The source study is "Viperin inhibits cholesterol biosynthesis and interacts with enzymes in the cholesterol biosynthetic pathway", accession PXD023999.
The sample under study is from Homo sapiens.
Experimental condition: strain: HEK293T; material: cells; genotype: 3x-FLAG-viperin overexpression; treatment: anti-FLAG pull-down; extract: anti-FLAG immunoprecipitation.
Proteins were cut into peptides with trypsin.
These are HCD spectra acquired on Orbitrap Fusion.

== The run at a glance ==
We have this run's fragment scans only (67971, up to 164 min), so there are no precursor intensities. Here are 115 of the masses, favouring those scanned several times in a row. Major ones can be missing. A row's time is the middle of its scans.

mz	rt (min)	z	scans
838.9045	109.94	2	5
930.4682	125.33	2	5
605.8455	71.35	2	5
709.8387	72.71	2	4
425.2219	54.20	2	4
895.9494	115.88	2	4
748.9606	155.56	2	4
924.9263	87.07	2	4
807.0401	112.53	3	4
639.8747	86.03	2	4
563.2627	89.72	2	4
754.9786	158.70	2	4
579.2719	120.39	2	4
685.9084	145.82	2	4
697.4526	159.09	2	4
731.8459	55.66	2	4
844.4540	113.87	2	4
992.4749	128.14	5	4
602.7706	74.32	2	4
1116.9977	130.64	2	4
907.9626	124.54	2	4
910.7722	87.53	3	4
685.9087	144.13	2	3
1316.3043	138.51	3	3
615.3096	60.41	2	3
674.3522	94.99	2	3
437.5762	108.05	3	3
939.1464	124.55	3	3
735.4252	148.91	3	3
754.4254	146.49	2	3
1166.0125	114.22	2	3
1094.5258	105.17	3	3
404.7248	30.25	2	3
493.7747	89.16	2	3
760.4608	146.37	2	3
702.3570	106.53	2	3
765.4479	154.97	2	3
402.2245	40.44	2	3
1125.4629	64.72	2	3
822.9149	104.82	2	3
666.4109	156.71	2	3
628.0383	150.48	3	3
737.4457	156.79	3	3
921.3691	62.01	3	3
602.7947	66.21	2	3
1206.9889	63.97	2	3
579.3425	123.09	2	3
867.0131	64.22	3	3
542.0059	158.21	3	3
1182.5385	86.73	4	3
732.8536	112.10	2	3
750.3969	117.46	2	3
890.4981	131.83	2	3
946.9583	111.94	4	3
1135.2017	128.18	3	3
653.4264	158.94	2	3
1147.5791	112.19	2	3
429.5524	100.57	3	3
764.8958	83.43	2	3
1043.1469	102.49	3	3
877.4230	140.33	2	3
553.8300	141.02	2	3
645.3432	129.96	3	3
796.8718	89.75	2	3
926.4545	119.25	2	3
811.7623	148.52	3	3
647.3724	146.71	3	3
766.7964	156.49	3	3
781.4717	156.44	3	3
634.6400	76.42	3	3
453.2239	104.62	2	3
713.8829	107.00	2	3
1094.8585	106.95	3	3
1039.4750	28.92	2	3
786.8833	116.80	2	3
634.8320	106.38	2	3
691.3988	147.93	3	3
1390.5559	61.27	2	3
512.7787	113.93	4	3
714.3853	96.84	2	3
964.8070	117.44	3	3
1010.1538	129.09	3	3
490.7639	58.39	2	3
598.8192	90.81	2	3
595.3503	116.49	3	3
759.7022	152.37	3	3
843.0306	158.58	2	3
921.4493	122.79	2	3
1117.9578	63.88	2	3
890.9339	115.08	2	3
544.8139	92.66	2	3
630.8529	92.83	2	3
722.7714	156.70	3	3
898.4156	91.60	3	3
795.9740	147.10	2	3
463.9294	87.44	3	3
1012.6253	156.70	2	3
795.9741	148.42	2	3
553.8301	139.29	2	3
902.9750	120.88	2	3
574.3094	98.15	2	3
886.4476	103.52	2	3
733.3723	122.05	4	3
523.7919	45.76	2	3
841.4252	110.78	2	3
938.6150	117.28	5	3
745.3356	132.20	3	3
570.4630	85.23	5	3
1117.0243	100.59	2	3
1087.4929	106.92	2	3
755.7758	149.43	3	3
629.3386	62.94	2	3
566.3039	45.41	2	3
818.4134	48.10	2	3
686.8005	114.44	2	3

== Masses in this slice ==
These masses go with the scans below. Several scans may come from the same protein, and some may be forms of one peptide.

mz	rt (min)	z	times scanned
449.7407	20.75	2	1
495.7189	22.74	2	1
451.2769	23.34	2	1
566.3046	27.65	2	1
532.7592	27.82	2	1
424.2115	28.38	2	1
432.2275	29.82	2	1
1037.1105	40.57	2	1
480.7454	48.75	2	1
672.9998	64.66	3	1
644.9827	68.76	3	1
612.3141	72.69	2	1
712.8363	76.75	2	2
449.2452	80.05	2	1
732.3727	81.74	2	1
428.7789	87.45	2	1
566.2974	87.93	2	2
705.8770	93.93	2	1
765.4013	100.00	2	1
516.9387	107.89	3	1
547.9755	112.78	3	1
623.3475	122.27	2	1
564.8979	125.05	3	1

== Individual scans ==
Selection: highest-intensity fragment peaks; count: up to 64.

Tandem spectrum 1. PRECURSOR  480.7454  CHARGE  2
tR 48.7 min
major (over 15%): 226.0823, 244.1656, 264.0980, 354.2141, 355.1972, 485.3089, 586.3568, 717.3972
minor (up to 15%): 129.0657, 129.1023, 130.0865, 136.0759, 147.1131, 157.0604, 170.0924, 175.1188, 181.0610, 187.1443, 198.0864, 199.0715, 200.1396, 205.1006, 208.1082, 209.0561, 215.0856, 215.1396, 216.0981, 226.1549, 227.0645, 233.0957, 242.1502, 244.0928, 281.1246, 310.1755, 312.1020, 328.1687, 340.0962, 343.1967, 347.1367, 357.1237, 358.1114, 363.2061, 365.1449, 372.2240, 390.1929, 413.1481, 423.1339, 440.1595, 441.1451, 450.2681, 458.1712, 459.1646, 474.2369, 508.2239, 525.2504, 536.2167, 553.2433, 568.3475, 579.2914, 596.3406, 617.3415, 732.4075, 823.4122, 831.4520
Peak annotations:
y_1-H2O: 129.10
y_1-NH3: 130.09
y_1: 147.11
int. TL-CO: 187.14
int. MT-CO: 205.10
int. MT-H2O: 215.09
int. TL: 215.14
a_2: 216.10
b_2-H2O: 226.08
y_2-H2O: 226.15
b_2-NH3: 227.06
int. MT: 233.10
int. LQ: 242.15
b_2: 244.09
y_2: 244.17
int. TLQ: 343.20
a_3: 347.14
y_3-H2O: 354.21
y_3-NH3: 355.20
b_3-H2O: 357.12
b_3-NH3: 358.11
y_3: 372.22
b_4-H2O: 458.17
int. MTLQ: 474.24
y_4: 485.31
y_5-H2O: 568.35
y_5: 586.36
y_6: 717.40
Possible peptides:
- ENMTLQPK (prob. 99%)
Protein: DNA topoisomerase 2-alpha (TOP2A, P11388) (or a close relative)

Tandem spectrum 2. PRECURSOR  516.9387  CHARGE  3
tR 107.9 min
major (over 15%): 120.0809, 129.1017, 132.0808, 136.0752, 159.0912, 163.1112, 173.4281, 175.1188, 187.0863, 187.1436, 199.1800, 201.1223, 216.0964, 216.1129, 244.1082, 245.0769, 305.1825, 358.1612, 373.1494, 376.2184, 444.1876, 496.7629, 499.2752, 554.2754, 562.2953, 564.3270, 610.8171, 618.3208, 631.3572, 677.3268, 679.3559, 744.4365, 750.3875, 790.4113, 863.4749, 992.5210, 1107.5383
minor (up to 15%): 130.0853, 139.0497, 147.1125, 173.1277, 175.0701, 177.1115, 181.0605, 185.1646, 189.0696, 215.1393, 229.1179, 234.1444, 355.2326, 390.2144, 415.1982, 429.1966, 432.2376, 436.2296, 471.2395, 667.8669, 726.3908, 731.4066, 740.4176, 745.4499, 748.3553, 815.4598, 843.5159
Peak annotations:
immonium F: 120.08
y_1: 175.12
b_2: 216.10
int. QLI: 355.23
int. IDE: 358.16
int. KFN: 390.21
int. DELA: 429.20
y_7 2+: 432.24
y_3: 436.23
y_8 2+: 496.76
y_9 2+: 554.28
y_4: 564.33
y_10 2+: 610.82
y_5: 679.36
y_6: 750.39
y_7: 863.47
y_8: 992.52
y_9: 1107.54
Possible peptides:
- SQLIDELADKFNR (prob. 99%)
Protein: Cohesin subunit SA-2 (STAG2, Q8N3U4)

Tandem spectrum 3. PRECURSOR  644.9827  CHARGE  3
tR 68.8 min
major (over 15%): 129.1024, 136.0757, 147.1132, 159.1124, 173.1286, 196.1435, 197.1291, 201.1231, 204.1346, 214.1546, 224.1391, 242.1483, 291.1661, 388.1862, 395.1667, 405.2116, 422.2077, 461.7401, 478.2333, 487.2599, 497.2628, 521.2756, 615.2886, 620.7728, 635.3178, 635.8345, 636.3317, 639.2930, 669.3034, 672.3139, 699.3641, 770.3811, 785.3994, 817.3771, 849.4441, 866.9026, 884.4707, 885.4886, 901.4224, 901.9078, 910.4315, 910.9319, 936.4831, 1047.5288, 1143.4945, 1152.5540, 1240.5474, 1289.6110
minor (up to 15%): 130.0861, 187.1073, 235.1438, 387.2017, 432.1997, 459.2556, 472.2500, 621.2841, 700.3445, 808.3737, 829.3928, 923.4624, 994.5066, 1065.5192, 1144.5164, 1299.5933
Peak annotations:
y_1-H2O: 129.10
y_1-NH3: 130.09
y_1: 147.11
a_2: 173.13
y_2-NH3: 187.11
b_2: 201.12
y_2: 204.13
y_3: 291.17
y_4: 422.21
y_5: 521.28
y_6: 635.32
y_15-H2O 2+: 808.37
y_15 2+: 817.38
y_8: 849.44
y_16 2+: 866.90
y_17-H2O 2+: 901.42
y_17-NH3 2+: 901.91
y_17 2+: 910.43
y_17 2+ isotope: 910.93
y_9: 936.48
y_10: 1065.52
y_11: 1152.55
y_12: 1289.61
Possible peptides:
- ISVTNEHSESTLNVMSGK (prob. 99%)
Protein: Phosphatidylinositol 4-kinase alpha (PI4KA, P42356)

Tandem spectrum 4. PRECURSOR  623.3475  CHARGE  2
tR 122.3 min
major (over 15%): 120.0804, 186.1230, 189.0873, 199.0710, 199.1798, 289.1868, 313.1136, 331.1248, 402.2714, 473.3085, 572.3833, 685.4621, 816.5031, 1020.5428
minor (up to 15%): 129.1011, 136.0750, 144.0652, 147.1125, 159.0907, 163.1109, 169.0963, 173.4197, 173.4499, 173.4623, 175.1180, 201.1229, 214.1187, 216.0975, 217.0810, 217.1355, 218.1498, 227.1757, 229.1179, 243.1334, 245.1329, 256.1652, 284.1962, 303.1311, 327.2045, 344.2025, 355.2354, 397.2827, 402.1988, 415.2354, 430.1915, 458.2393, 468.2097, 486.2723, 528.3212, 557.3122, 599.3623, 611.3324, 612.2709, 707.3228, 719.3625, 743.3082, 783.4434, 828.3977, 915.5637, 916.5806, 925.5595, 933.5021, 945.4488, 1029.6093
Peak annotations:
y_1-H2O: 129.10
y_1: 147.11
int. NV-CO: 186.12
a_2: 189.09
b_2-H2O: 199.07
y_2-NH3: 201.12
int. NV: 214.12
int. TN: 216.10
b_2: 217.08
int. ML-CO: 217.14
y_2: 218.15
int. ML: 245.13
int. ALA: 256.17
int. LVA: 284.20
y_3: 289.19
a_3: 303.13
b_3-H2O: 313.11
int. ALAA: 327.20
b_3: 331.12
int. VML: 344.20
int. VALA: 355.24
int. LVAL: 397.28
a_4: 402.20
y_4: 402.27
int. MLVA: 415.24
b_4: 430.19
int. NVML: 458.24
y_5: 473.31
y_11-NH3 2+: 557.31
y_6: 572.38
y_7: 685.46
y_8: 816.50
y_9: 915.56
y_10: 1029.61
Possible peptides:
- DTNVMLVALAAK (prob. 99%)
Protein: Cytoskeleton-associated protein 5 (CKAP5, Q14008)

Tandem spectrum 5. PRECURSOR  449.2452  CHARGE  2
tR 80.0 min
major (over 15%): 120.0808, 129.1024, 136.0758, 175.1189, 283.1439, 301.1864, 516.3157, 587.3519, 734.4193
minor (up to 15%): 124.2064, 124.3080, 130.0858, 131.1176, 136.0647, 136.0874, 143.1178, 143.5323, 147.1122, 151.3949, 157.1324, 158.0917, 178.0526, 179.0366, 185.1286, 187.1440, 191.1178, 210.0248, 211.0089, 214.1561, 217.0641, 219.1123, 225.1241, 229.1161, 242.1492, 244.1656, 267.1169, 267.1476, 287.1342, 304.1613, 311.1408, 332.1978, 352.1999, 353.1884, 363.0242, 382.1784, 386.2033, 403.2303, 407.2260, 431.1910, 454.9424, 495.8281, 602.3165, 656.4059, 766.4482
Peak annotations:
immonium F: 120.08
immonium Y: 136.08
int. AL-CO: 157.13
y_1-NH3: 158.09
y_1: 175.12
int. AL: 185.13
int. FA-CO: 191.12
int. FA: 219.11
int. VE: 229.12
a_2: 283.14
y_2-NH3: 287.13
y_2: 304.16
b_2: 311.14
int. FAL: 332.20
b_3: 382.18
y_3-NH3: 386.20
y_3: 403.23
y_4: 516.32
y_5: 587.35
y_6: 734.42
Possible peptides:
- YFALVER (prob. 99%)
Protein: Vacuolar protein sorting-associated protein 51 homolog (VPS51, Q9UID3)

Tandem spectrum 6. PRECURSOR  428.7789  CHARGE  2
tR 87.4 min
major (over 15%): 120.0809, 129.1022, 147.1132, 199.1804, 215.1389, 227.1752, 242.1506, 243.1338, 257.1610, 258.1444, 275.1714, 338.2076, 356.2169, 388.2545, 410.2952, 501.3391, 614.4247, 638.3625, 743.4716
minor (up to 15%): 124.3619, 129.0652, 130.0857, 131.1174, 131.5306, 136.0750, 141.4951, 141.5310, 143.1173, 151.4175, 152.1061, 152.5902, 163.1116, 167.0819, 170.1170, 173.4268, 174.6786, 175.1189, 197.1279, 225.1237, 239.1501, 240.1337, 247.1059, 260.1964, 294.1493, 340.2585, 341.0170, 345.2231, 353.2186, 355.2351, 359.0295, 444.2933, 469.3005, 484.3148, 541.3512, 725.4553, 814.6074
Peak annotations:
y_1-H2O: 129.10
y_1-NH3: 130.09
y_1: 147.11
int. LL-CO: 199.18
a_2: 215.14
b_2-H2O: 225.12
int. LL: 227.18
int. LQ: 242.15
b_2: 243.13
y_2-H2O: 257.16
y_2-NH3: 258.14
y_2: 275.17
b_3-H2O: 338.21
int. LLL: 340.26
int. LLQ: 355.24
b_3: 356.22
y_3: 388.25
b_4: 469.30
y_4-NH3: 484.31
y_4: 501.34
y_5: 614.42
y_6-H2O: 725.46
y_6: 743.47
Possible peptides:
- LELLLQK (prob. 98%)
Protein: Cohesin subunit SA-2 (STAG2, Q8N3U4) (or a close relative)

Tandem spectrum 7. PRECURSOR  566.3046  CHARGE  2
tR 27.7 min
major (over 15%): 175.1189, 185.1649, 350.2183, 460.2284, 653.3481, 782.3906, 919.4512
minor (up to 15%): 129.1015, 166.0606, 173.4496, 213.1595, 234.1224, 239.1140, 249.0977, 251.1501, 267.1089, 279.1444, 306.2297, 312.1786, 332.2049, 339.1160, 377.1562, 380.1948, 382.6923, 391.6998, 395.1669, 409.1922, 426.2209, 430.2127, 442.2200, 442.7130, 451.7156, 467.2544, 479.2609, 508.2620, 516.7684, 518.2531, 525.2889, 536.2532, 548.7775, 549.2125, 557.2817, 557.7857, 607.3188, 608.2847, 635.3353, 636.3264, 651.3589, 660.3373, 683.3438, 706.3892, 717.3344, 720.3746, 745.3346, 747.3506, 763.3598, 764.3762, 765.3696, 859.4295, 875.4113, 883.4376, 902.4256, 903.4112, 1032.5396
Peak annotations:
y_1: 175.12
a_2: 185.16
b_2: 213.16
int. HE-CO: 239.11
int. HE-H2O: 249.10
int. IH: 251.15
int. HE: 267.11
y_2: 312.18
b_3-H2O: 332.20
b_3: 350.22
int. HEQ-H2O: 377.16
int. IHE: 380.19
y_6-H2O 2+: 382.69
y_6 2+: 391.70
int. HEQ: 395.17
y_3-NH3: 409.19
y_3: 426.22
y_7-NH3 2+: 451.72
y_7 2+: 460.23
b_4: 479.26
y_4-NH3: 508.26
y_8 2+: 516.77
y_4: 525.29
precursor-NH3 2+: 557.79
b_5: 607.32
y_5-NH3: 636.33
y_5: 653.35
b_6: 706.39
y_6-H2O: 764.38
y_6-NH3: 765.37
y_6: 782.39
y_7-NH3: 902.43
y_7: 919.45
y_8: 1032.54
Possible peptides:
- VIHEQVNHR (prob. 99%)
Protein: DNA topoisomerase 2-alpha (TOP2A, P11388)

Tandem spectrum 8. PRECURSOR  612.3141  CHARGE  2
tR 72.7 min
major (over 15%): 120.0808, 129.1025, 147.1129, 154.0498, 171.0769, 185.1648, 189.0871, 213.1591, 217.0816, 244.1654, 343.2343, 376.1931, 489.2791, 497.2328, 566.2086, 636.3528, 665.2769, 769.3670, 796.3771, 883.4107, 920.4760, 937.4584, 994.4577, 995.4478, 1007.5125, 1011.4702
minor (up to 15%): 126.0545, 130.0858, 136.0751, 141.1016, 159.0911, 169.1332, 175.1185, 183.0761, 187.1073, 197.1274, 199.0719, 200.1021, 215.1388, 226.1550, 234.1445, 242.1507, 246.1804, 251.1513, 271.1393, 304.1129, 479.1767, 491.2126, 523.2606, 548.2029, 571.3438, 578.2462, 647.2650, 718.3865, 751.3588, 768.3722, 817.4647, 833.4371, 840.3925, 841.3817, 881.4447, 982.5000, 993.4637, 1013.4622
Peak annotations:
immonium F: 120.08
y_1: 175.12
a_2: 185.16
b_2: 213.16
y_3: 376.19
y_4: 489.28
y_8-H2O 2+: 497.23
y_5: 636.35
y_6: 796.38
y_7: 883.41
y_8-H2O: 993.46
y_8: 1011.47
Possible peptides:
- VIQSC[+57.0215]FLSNR (prob. 99%)
Protein: Phosphatidylinositol 4-kinase alpha (PI4KA, P42356) (or a close relative)

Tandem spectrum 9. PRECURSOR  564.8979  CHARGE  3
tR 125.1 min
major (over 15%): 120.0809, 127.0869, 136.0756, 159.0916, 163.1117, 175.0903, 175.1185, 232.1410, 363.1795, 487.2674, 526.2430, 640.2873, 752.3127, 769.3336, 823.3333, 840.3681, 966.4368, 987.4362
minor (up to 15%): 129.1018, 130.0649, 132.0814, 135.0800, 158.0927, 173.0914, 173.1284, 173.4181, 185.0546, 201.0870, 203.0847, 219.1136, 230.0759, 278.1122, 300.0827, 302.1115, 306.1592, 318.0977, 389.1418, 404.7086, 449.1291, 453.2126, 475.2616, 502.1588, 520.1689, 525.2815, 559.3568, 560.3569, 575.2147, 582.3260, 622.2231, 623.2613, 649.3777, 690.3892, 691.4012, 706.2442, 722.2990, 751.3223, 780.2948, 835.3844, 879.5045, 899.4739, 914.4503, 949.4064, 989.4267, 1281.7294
Peak annotations:
immonium F: 120.08
immonium Y: 136.08
y_1-NH3: 158.09
immonium W: 159.09
int. AE-CO: 173.09
a_2: 175.09
y_1: 175.12
int. AE: 201.09
b_2: 203.08
int. FA: 219.11
y_2: 232.14
int. NY: 278.11
int. DW: 302.11
y_3: 363.18
b_5-H2O: 502.16
b_5: 520.17
y_4: 526.24
y_5-NH3: 623.26
y_5: 640.29
b_6: 706.24
y_6-H2O: 751.32
y_6-NH3: 752.31
y_6: 769.33
y_7-NH3: 823.33
y_7: 840.37
y_8: 987.44
Possible peptides:
- AMDSDWFAENYMGR (prob. 99%)
Protein: Trifunctional enzyme subunit beta, mitochondrial (HADHB, P55084)

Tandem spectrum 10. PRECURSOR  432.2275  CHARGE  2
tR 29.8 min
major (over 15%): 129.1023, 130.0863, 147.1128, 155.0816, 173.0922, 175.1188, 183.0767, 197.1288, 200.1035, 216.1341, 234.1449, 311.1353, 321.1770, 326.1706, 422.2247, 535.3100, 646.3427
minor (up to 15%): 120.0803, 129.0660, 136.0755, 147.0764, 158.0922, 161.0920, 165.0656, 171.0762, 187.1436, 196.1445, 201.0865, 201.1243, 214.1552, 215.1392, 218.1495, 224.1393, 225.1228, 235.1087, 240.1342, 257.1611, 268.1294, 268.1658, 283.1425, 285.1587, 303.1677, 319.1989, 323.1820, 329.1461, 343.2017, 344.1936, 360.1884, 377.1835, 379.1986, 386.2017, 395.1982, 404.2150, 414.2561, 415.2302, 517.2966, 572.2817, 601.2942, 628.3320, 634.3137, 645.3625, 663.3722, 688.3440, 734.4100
Peak annotations:
y_1-H2O: 129.10
y_1-NH3: 130.09
y_1: 147.11
a_2: 173.09
b_2-H2O: 183.08
int. LT-CO: 187.14
int. LT-H2O: 197.13
int. AQ: 200.10
b_2: 201.09
int. LT: 215.14
y_2-H2O: 216.13
y_2: 234.14
y_3-H2O: 303.17
b_3-H2O: 311.14
y_3: 321.18
y_6-H2O 2+: 323.18
b_3: 329.15
y_4-H2O: 404.22
y_4: 422.22
y_5-H2O: 517.30
y_5: 535.31
y_6-H2O: 645.36
y_6-NH3: 646.34
y_6: 663.37
y_7: 734.41
Possible peptides:
- EAQLTSSK (prob. 99%)
Protein: DNA repair protein RAD50 (RAD50, Q92878)

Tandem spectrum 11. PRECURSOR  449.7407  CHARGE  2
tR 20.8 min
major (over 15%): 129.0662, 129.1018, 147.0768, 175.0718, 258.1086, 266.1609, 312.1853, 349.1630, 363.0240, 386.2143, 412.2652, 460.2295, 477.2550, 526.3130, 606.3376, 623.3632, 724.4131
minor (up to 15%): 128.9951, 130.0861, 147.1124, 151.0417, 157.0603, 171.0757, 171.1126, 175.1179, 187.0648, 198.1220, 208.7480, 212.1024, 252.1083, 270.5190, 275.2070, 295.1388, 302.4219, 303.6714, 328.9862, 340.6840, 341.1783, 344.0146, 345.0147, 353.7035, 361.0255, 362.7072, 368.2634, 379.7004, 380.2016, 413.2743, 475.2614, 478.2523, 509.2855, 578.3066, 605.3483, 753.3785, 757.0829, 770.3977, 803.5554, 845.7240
Peak annotations:
y_1-H2O: 129.10
y_1-NH3: 130.09
a_2: 147.08
y_1: 147.11
b_2-H2O: 157.06
b_2: 175.07
int. PN: 212.10
int. NH: 252.11
b_3-H2O: 258.11
int. HK: 266.16
y_2: 275.21
y_5-NH3 2+: 303.67
y_5 2+: 312.19
int. PNH: 349.16
y_6-H2O 2+: 353.70
y_6 2+: 362.71
int. NHK: 380.20
y_3: 412.27
int. PNHK: 477.26
y_4-NH3: 509.29
y_4: 526.31
y_5-NH3: 606.34
y_5: 623.36
y_6: 724.41
Possible peptides:
- SSTPNHKK (prob. 99%)
Protein: DNA topoisomerase 2-alpha (TOP2A, P11388)

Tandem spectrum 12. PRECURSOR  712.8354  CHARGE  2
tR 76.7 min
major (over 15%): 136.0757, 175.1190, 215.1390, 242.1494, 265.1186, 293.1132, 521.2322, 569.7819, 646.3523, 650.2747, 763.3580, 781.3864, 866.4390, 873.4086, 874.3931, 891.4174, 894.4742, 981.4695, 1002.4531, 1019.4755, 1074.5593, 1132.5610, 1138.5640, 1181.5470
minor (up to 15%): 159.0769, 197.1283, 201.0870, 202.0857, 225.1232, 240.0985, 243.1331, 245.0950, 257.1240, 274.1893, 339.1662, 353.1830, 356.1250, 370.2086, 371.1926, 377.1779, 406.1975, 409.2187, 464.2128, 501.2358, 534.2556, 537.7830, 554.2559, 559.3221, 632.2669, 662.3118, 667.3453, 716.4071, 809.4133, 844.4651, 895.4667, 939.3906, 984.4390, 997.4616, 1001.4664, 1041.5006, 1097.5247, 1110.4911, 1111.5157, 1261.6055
Peak annotations:
immonium Y: 136.08
y_1: 175.12
int. LQ: 242.15
int. QQ: 257.12
a_2: 265.12
b_2: 293.11
int. ELQ-H2O: 353.18
int. LQQ: 370.21
int. ELQ: 371.19
y_3: 377.18
b_3: 406.20
y_4: 464.21
y_9-H2O 2+: 501.24
y_5: 521.23
b_4: 534.26
y_6-H2O: 632.27
y_6: 650.27
b_5: 662.31
y_7: 763.36
y_8-H2O: 873.41
y_8-NH3: 874.39
y_8: 891.42
y_9-H2O: 1001.47
y_9-NH3: 1002.45
y_9: 1019.48
y_10: 1132.56
y_11: 1261.61
Possible peptides:
- YELQQLEGSSDR (prob. 99%)
Protein: DNA repair protein RAD50 (RAD50, Q92878)
Likely interfering peptide: ELAEDGYSGVEVR (2+), giving b_2 243.13, y_2 274.19, y_5 559.32, y_6 646.35, y_7 809.41, y_8 866.44, y_9 981.47, y_11 1181.55

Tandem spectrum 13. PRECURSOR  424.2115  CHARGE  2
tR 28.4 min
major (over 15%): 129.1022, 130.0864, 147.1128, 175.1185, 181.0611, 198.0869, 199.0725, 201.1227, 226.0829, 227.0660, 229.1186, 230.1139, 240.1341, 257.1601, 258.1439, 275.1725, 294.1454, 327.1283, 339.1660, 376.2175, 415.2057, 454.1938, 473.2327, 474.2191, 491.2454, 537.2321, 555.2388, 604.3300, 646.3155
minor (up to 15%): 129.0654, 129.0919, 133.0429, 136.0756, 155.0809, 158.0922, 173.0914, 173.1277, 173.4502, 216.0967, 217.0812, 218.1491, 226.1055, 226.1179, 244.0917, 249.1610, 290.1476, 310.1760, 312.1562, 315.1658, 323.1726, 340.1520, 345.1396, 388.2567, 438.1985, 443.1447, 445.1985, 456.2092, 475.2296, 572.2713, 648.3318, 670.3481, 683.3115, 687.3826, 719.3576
Peak annotations:
y_1-H2O: 129.10
y_1-NH3: 130.09
y_1: 147.11
int. DT-H2O: 199.07
int. DI-CO: 201.12
a_2: 216.10
int. DT: 217.08
b_2-H2O: 226.08
b_2-NH3: 227.07
int. DI: 229.12
int. TQ: 230.11
b_2: 244.09
y_2-H2O: 257.16
y_2-NH3: 258.14
y_2: 275.17
int. DTQ-H2O: 327.13
b_3-H2O: 339.17
b_3-NH3: 340.15
int. DTQ: 345.14
y_3: 376.22
precursor-H2O 2+: 415.21
b_4-H2O: 454.19
y_4-H2O: 473.23
y_4-NH3: 474.22
y_4: 491.25
b_5-H2O: 555.24
y_5: 604.33
y_6: 719.36
Possible peptides:
- QDIDTQK (prob. 99%)
Protein: DNA repair protein RAD50 (RAD50, Q92878)

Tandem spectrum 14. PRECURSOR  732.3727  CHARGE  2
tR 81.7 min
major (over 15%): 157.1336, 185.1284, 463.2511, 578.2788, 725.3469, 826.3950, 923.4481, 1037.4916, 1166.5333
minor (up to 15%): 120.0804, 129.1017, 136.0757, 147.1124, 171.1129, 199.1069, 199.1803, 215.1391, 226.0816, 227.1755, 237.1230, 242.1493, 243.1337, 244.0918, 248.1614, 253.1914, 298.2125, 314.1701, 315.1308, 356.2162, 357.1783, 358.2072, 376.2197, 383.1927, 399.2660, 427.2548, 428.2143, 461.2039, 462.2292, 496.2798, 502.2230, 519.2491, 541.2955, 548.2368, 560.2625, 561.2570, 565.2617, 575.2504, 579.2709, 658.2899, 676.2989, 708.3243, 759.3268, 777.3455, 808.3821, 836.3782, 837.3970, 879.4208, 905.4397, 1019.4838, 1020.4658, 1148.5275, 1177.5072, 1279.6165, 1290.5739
Peak annotations:
immonium F: 120.08
y_1-H2O: 129.10
y_1: 147.11
a_2: 157.13
int. PT-CO: 171.11
b_2: 185.13
int. PT: 199.11
int. LI-CO: 199.18
int. IE-CO: 215.14
int. EN-H2O: 226.08
int. LI: 227.18
int. IE: 243.13
int. EN: 244.09
y_2: 248.16
b_3: 298.21
int. LIE: 356.22
int. IEN: 357.18
y_3-H2O: 358.21
y_3: 376.22
b_4: 427.25
int. PTFD: 461.20
y_8 2+: 462.23
y_4: 463.25
y_9 2+: 519.25
b_5: 541.30
int. PTFDS: 548.24
y_5-H2O: 560.26
y_5-NH3: 561.26
y_5: 578.28
int. PTFDSQ: 676.30
y_6-NH3: 708.32
y_6: 725.35
y_7-H2O: 808.38
y_7: 826.40
y_8-H2O: 905.44
y_8: 923.45
y_9-H2O: 1019.48
y_9-NH3: 1020.47
y_9: 1037.49
y_10-H2O: 1148.53
y_10: 1166.53
y_11: 1279.62
Possible peptides:
- ALIENPTFDSQTK (prob. 99%)
Protein: DNA topoisomerase 2-alpha (TOP2A, P11388)

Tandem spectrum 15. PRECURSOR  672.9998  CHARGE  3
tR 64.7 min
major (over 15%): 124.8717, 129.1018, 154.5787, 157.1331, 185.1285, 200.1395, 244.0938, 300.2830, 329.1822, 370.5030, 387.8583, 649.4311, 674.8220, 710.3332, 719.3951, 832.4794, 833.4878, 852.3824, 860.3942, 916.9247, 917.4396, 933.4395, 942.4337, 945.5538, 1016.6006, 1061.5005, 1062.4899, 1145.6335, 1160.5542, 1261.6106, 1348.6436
Peak annotations:
y_1-H2O: 129.10
a_2: 157.13
b_2: 185.13
int. NE: 244.09
int. TVQ: 329.18
y_11 2+: 674.82
y_12 2+: 710.33
y_15 2+: 860.39
y_16 2+: 916.92
y_7: 933.44
y_8: 1061.50
y_9: 1160.55
y_10: 1261.61
y_11: 1348.64
Possible peptides:
- IALGNEASTVQEEEQDRK (prob. 90%)
Protein: Serine/threonine-protein kinase Nek3 (NEK3, P51956)

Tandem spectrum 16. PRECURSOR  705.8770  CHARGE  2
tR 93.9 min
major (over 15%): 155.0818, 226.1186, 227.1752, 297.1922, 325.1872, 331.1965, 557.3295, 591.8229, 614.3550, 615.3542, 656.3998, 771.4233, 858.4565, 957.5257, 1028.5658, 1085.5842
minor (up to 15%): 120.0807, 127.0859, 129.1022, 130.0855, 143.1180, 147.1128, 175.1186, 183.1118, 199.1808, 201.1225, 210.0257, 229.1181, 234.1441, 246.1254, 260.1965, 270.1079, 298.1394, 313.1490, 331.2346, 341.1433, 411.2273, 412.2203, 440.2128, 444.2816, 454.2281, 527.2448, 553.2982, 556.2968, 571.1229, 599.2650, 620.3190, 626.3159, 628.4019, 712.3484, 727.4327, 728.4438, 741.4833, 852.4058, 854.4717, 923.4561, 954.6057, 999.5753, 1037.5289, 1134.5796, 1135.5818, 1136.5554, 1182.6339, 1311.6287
Peak annotations:
int. PG-CO: 127.09
y_1-H2O: 129.10
y_1-NH3: 130.09
y_1: 147.11
int. PG: 155.08
a_2: 201.12
int. PGA: 226.12
b_2: 229.12
y_2: 260.20
int. DPG: 270.11
int. PEA: 298.14
int. PGAV: 325.19
y_3: 331.23
int. DPGA: 341.14
int. PEAI: 411.23
int. PGAVS: 412.22
b_5: 454.23
int. PGAVSD: 527.24
b_6: 553.30
y_5: 557.33
y_12 2+: 591.82
y_6: 656.40
y_7: 771.42
y_8: 858.46
y_9: 957.53
y_10: 1028.57
y_11: 1085.58
y_12: 1182.63
Possible peptides:
- LDPGAVSDVPEAIK (prob. 99%)
Protein: Phosphatidylinositol 4-kinase alpha (PI4KA, P42356)

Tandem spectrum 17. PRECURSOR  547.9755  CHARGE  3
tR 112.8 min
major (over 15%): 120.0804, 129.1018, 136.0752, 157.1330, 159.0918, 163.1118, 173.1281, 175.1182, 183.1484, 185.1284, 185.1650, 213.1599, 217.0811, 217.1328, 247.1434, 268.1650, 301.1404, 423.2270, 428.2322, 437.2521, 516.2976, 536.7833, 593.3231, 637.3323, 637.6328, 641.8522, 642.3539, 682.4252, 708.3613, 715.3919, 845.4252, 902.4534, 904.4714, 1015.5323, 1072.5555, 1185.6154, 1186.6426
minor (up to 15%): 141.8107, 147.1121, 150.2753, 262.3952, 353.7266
Peak annotations:
immonium F: 120.08
immonium Y: 136.08
y_1: 175.12
a_2: 185.17
b_2: 213.16
int. PLG: 268.17
y_12 3+: 428.23
y_3: 437.25
y_10 2+: 536.78
y_11 2+: 593.32
y_5: 637.33
y_12 2+: 641.85
y_12 2+ isotope: 642.35
y_6: 708.36
y_13 2+: 715.39
y_7: 845.43
y_8: 902.45
y_9: 1015.53
y_10: 1072.56
y_11: 1185.62
Possible peptides:
- VLFPLGLGHAAEYVR (prob. 99%)
Protein: Ubiquinone biosynthesis monooxygenase COQ6, mitochondrial (COQ6, Q9Y2Z9)

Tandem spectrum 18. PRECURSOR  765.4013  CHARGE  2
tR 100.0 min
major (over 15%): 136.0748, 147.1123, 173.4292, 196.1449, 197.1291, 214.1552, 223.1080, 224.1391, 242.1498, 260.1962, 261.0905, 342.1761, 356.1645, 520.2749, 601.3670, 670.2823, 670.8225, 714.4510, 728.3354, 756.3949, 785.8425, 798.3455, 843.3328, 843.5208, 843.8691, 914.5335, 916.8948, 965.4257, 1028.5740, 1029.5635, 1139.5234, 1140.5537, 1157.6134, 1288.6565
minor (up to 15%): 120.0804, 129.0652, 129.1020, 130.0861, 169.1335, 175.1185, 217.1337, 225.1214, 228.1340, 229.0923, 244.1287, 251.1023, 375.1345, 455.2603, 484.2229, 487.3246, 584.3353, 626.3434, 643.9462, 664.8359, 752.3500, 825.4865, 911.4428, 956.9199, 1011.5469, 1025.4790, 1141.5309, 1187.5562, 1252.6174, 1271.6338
Peak annotations:
y_1-H2O: 129.10
y_1-NH3: 130.09
y_1: 147.11
a_2: 214.16
b_2-H2O: 224.14
b_2-NH3: 225.12
int. IN: 228.13
int. NN: 229.09
b_2: 242.15
y_2: 260.20
int. ME: 261.09
int. INN: 342.18
b_3-NH3: 356.16
int. MEN: 375.13
int. INNI: 455.26
b_4-H2O: 484.22
y_4: 487.32
y_5-NH3: 584.34
y_5: 601.37
b_6-NH3: 670.28
y_6: 714.45
precursor-H2O 2+: 756.39
b_7-H2O: 798.35
y_7-H2O: 825.49
y_8: 914.53
y_9-NH3: 1011.55
b_9-H2O: 1025.48
y_9: 1028.57
b_10-H2O: 1139.52
y_10: 1157.61
y_11-NH3: 1271.63
y_11: 1288.66
Possible peptides:
- QIMENAEINNIIK (prob. 99%)
Protein: DNA topoisomerase 2-alpha (TOP2A, P11388) (or a close relative)

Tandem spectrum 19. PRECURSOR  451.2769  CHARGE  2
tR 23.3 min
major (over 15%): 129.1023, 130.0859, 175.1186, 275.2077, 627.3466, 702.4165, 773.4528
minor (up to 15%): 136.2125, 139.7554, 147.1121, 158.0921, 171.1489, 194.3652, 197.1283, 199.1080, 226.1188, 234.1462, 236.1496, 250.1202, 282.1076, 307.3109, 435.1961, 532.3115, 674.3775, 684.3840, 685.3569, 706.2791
Peak annotations:
y_1-H2O: 129.10
y_1-NH3: 130.09
y_1: 147.11
y_2: 275.21
y_5: 532.31
b_7: 627.35
y_7: 702.42
y_8: 773.45
Possible peptides:
- KAGLAADKK (prob. 99%)
Protein: Cytoskeleton-associated protein 5 (CKAP5, Q14008)

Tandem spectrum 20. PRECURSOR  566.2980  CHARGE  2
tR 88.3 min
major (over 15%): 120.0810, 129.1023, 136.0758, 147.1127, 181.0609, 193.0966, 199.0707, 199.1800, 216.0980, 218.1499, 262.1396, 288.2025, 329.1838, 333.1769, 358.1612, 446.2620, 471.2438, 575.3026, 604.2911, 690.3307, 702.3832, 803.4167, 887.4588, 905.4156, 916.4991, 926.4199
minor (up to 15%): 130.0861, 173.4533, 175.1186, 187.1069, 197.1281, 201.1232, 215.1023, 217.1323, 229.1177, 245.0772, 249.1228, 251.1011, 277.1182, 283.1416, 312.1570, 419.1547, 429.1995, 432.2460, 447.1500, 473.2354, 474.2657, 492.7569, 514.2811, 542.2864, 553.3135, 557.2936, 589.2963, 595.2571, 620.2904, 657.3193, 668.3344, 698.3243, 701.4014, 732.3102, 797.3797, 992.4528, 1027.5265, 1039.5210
Relative to scan 2, the neutral mass is about 417.21 Da lighter. The peaks in common include scan 2's b_2. Shifted by that mass: scan 2's y_4 to 147.11 (y_1 here), y_5 to 262.14 (y_2 here), y_6 to 333.18 (y_3 here), y_7 to 446.26 (y_4 here), y_8 to 575.30 (y_5 here).
Peak annotations:
y_1-H2O: 129.10
y_1-NH3: 130.09
y_1: 147.11
b_2-NH3: 199.07
int. ID-CO: 201.12
b_2: 216.10
int. ID: 229.12
int. DE: 245.08
y_2: 262.14
b_3-NH3: 312.16
b_3: 329.18
y_3: 333.18
int. IDE: 358.16
int. DELA: 429.20
y_4: 446.26
int. LIDE: 471.24
b_5: 557.29
y_5: 575.30
y_6: 690.33
y_7: 803.42
y_8: 916.50
y_9-NH3: 1027.53
Possible peptides:
- SQLIDELADK (prob. 99%)
Protein: Cohesin subunit SA-2 (STAG2, Q8N3U4)

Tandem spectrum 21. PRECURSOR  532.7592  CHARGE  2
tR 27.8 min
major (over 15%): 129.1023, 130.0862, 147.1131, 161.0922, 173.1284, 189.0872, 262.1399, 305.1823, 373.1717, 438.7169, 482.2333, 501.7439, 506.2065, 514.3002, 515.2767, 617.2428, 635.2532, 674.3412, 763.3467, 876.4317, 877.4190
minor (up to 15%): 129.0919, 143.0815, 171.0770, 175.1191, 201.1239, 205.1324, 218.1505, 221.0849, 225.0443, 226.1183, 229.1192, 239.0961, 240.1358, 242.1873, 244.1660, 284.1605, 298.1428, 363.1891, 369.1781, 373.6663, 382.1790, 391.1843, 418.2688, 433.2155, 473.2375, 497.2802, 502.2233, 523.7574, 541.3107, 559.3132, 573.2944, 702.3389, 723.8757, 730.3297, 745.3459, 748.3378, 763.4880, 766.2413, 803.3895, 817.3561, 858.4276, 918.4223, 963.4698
Peak annotations:
y_1-H2O: 129.10
y_1-NH3: 130.09
y_1: 147.11
a_2: 161.09
b_2-H2O: 171.08
int. SL-CO: 173.13
b_2: 189.09
int. SL: 201.12
int. LK: 242.19
y_2: 262.14
b_3-H2O: 284.16
y_3-H2O: 373.17
y_6-NH3 2+: 373.67
y_6 2+: 382.18
y_3: 391.18
y_7 2+: 438.72
y_8-H2O 2+: 473.24
y_8 2+: 482.23
y_4: 506.21
precursor-H2O 2+: 523.76
b_5: 559.31
y_5-H2O: 617.24
y_5: 635.25
b_6: 674.34
y_6-H2O: 745.35
y_6: 763.35
b_7: 803.39
y_7-H2O: 858.43
y_7: 876.43
b_8: 918.42
y_8: 963.47
Possible peptides:
- TSLKEDEDK (prob. 99%)
Protein: Cytoskeleton-associated protein 5 (CKAP5, Q14008)

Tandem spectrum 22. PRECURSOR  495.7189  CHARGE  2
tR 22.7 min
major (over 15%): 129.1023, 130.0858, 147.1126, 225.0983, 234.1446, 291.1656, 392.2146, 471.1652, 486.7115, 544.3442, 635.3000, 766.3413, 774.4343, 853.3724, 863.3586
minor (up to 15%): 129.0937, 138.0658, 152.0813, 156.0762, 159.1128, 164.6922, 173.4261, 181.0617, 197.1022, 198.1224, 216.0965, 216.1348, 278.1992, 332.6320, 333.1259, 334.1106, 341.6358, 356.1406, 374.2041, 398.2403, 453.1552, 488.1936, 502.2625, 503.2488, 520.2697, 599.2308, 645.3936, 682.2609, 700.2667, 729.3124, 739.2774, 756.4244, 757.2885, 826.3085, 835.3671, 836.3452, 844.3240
Peak annotations:
y_1-H2O: 129.10
y_1-NH3: 130.09
y_1: 147.11
a_2: 197.10
y_2-H2O: 216.13
b_2: 225.10
y_2: 234.14
y_3: 291.17
b_6-H2O 2+: 341.64
b_3: 356.14
y_4-H2O: 374.20
y_4: 392.21
b_4-H2O: 453.16
b_4: 471.17
precursor-H2O 2+: 486.71
y_5-H2O: 502.26
y_5-NH3: 503.25
y_5: 520.27
b_5: 599.23
y_6: 635.30
b_6-H2O: 682.26
b_6: 700.27
b_7-H2O: 739.28
b_7: 757.29
y_7: 766.34
b_8-H2O: 826.31
y_8-H2O: 835.37
y_8-NH3: 836.35
b_8: 844.32
y_8: 853.37
Possible peptides:
- HSMDQTGSK (prob. 99%)
Protein: Cytoskeleton-associated protein 5 (CKAP5, Q14008)

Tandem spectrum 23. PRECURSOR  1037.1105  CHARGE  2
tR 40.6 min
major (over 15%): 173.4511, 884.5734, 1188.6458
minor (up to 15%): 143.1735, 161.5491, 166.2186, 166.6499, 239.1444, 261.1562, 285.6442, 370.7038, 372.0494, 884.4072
Peak annotations: no ion series assigned
Possible peptides: not identified

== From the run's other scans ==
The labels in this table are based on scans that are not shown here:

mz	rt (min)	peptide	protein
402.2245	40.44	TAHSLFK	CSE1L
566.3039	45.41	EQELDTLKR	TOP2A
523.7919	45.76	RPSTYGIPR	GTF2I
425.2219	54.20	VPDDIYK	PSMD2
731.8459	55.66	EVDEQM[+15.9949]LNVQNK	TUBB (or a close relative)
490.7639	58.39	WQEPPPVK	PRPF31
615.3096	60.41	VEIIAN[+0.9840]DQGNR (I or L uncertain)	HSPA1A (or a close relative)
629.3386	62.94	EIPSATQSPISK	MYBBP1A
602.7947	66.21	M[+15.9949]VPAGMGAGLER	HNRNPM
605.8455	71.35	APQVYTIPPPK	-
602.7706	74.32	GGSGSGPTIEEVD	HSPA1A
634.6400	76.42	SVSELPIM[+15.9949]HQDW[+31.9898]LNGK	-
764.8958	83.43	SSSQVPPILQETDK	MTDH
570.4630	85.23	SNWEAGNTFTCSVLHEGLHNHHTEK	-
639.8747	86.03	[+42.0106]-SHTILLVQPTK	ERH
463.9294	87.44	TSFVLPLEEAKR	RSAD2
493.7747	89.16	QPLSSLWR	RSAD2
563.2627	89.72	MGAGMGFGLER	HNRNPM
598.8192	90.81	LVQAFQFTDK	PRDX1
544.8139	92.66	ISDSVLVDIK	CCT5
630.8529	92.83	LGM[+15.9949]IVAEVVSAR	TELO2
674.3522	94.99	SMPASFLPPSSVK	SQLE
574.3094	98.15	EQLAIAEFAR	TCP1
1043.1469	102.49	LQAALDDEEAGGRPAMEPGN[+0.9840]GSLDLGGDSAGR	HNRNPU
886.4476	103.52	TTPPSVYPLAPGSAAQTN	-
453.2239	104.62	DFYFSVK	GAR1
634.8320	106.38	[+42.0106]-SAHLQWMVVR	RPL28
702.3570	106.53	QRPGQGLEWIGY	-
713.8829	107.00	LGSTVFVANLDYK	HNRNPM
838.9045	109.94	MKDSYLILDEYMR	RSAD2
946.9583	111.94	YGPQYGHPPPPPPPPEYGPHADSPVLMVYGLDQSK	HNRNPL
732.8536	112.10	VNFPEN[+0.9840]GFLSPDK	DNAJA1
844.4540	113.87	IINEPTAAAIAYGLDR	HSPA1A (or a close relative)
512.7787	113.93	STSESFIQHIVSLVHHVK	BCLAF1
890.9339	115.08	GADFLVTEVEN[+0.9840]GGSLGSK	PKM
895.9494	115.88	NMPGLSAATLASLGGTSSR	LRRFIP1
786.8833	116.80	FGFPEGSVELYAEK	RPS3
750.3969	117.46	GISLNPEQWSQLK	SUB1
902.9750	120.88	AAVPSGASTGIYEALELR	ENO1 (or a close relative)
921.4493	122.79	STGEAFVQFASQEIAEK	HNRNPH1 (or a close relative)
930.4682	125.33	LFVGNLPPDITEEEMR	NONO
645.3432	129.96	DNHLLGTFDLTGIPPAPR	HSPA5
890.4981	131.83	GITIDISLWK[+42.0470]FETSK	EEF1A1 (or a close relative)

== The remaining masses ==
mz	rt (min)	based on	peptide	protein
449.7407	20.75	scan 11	SSTPNHKK	TOP2A
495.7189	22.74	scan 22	HSMDQTGSK	CKAP5
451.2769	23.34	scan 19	KAGLAADKK	CKAP5
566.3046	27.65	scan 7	VIHEQVNHR	TOP2A
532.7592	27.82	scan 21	TSLKEDEDK	CKAP5
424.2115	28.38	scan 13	QDIDTQK	RAD50
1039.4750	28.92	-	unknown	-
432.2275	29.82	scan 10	EAQLTSSK	RAD50
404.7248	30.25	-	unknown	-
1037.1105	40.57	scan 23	unknown	-
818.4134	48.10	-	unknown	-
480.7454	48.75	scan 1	ENMTLQPK	TOP2A (or a close relative)
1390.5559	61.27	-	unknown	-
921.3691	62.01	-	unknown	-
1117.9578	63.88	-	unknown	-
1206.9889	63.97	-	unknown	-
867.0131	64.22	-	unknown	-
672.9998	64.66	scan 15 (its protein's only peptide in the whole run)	IALGNEASTVQEEEQDRK	NEK3 (rests on one peptide)
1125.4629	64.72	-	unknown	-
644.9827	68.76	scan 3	ISVTNEHSESTLNVMSGK	PI4KA
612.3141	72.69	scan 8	VIQSC[+57.0215]FLSNR	PI4KA (or a close relative)
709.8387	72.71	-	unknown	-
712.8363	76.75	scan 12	YELQQLEGSSDR	RAD50
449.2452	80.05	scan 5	YFALVER	VPS51
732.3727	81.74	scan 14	ALIENPTFDSQTK	TOP2A
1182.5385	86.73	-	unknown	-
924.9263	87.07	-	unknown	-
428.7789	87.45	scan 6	LELLLQK	STAG2 (or a close relative)
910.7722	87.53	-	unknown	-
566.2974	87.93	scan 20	SQLIDELADK	STAG2
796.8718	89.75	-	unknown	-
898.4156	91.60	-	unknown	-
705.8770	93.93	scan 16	LDPGAVSDVPEAIK	PI4KA
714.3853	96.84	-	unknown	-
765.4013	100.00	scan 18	QIMENAEINNIIK	TOP2A (or a close relative)
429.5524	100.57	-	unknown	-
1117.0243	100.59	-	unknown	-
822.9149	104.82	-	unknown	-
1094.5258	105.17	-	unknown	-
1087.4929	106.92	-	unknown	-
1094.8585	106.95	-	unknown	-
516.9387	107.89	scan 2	SQLIDELADKFNR	STAG2
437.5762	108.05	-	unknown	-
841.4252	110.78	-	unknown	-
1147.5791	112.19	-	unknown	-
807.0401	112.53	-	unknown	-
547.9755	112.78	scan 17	VLFPLGLGHAAEYVR	COQ6
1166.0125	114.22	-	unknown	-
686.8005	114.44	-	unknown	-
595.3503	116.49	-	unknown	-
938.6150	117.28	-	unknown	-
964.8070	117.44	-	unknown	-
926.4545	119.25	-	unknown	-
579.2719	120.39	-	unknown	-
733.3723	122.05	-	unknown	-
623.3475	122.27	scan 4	DTNVMLVALAAK	CKAP5
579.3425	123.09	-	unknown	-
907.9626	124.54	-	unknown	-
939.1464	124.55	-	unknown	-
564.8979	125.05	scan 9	AMDSDWFAENYMGR	HADHB
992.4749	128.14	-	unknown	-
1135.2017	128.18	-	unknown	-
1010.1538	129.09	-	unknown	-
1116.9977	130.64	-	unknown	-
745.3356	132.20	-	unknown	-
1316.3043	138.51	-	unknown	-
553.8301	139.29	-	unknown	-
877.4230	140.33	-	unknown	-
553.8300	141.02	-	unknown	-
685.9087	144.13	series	likely a PEG-type polymer or detergent, in a series 44.026 Da apart in neutral mass	-
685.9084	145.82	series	likely a PEG-type polymer or detergent, in a series 44.026 Da apart in neutral mass	-
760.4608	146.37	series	likely a PEG-type polymer or detergent, in a series 44.026 Da apart in neutral mass	-
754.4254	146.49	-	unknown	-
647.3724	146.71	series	likely a PEG-type polymer or detergent, in a series 44.026 Da apart in neutral mass	-
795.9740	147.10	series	likely a PEG-type polymer or detergent, in a series 44.026 Da apart in neutral mass	-
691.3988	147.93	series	likely a PEG-type polymer or detergent, in a series 44.026 Da apart in neutral mass	-
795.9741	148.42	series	likely a PEG-type polymer or detergent, in a series 44.026 Da apart in neutral mass	-
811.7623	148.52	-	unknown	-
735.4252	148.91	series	likely a PEG-type polymer or detergent, in a series 44.026 Da apart in neutral mass	-
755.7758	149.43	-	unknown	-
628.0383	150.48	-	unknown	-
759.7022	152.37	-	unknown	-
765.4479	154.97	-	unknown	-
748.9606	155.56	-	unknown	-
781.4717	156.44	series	likely a PEG-type polymer or detergent, in a series 44.026 Da apart in neutral mass	-
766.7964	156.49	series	likely a PEG-type polymer or detergent, in a series 44.026 Da apart in neutral mass	-
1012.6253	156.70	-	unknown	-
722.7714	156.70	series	likely a PEG-type polymer or detergent, in a series 44.026 Da apart in neutral mass	-
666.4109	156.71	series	likely a PEG-type polymer or detergent, in a series 44.026 Da apart in neutral mass	-
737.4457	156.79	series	likely a PEG-type polymer or detergent, in a series 44.026 Da apart in neutral mass	-
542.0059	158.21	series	likely a PEG-type polymer or detergent, in a series 44.026 Da apart in neutral mass	-
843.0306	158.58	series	likely a PEG-type polymer or detergent, in a series 44.026 Da apart in neutral mass	-
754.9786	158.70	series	likely a PEG-type polymer or detergent, in a series 44.026 Da apart in neutral mass	-
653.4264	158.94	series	likely a PEG-type polymer or detergent, in a series 44.026 Da apart in neutral mass	-
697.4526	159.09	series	likely a PEG-type polymer or detergent, in a series 44.026 Da apart in neutral mass	-

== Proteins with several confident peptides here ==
- Scans 1, 7, 11, 14 and 18: 5 peptides of DNA topoisomerase 2-alpha (TOP2A, P11388). These scans cover residues 288-296, 366-386, 500-512 and 600-607 of its 1531 residues. 2 of the peptides could also come from a close relative.
- Scans 2, 6 and 20: 3 peptides of Cohesin subunit SA-2 (STAG2, Q8N3U4). These scans cover residues 264-270 and 655-667 of its 1231 residues. 1 of the peptides could also come from a close relative.
- Scans 3, 8 and 16: 3 peptides of Phosphatidylinositol 4-kinase alpha (PI4KA, P42356). These scans cover residues 538-555, 1578-1591 and 2077-2086 of its 2102 residues. 1 of the peptides could also come from a close relative.
- Scans 4, 19, 21 and 22: 4 peptides of Cytoskeleton-associated protein 5 (CKAP5, Q14008). These scans cover residues 331-342, 504-512, 1148-1156 and 1800-1808 of its 2032 residues.
- Scans 10, 12 and 13: 3 peptides of DNA repair protein RAD50 (RAD50, Q92878). These scans cover residues 231-238, 462-473 and 1006-1012 of its 1312 residues.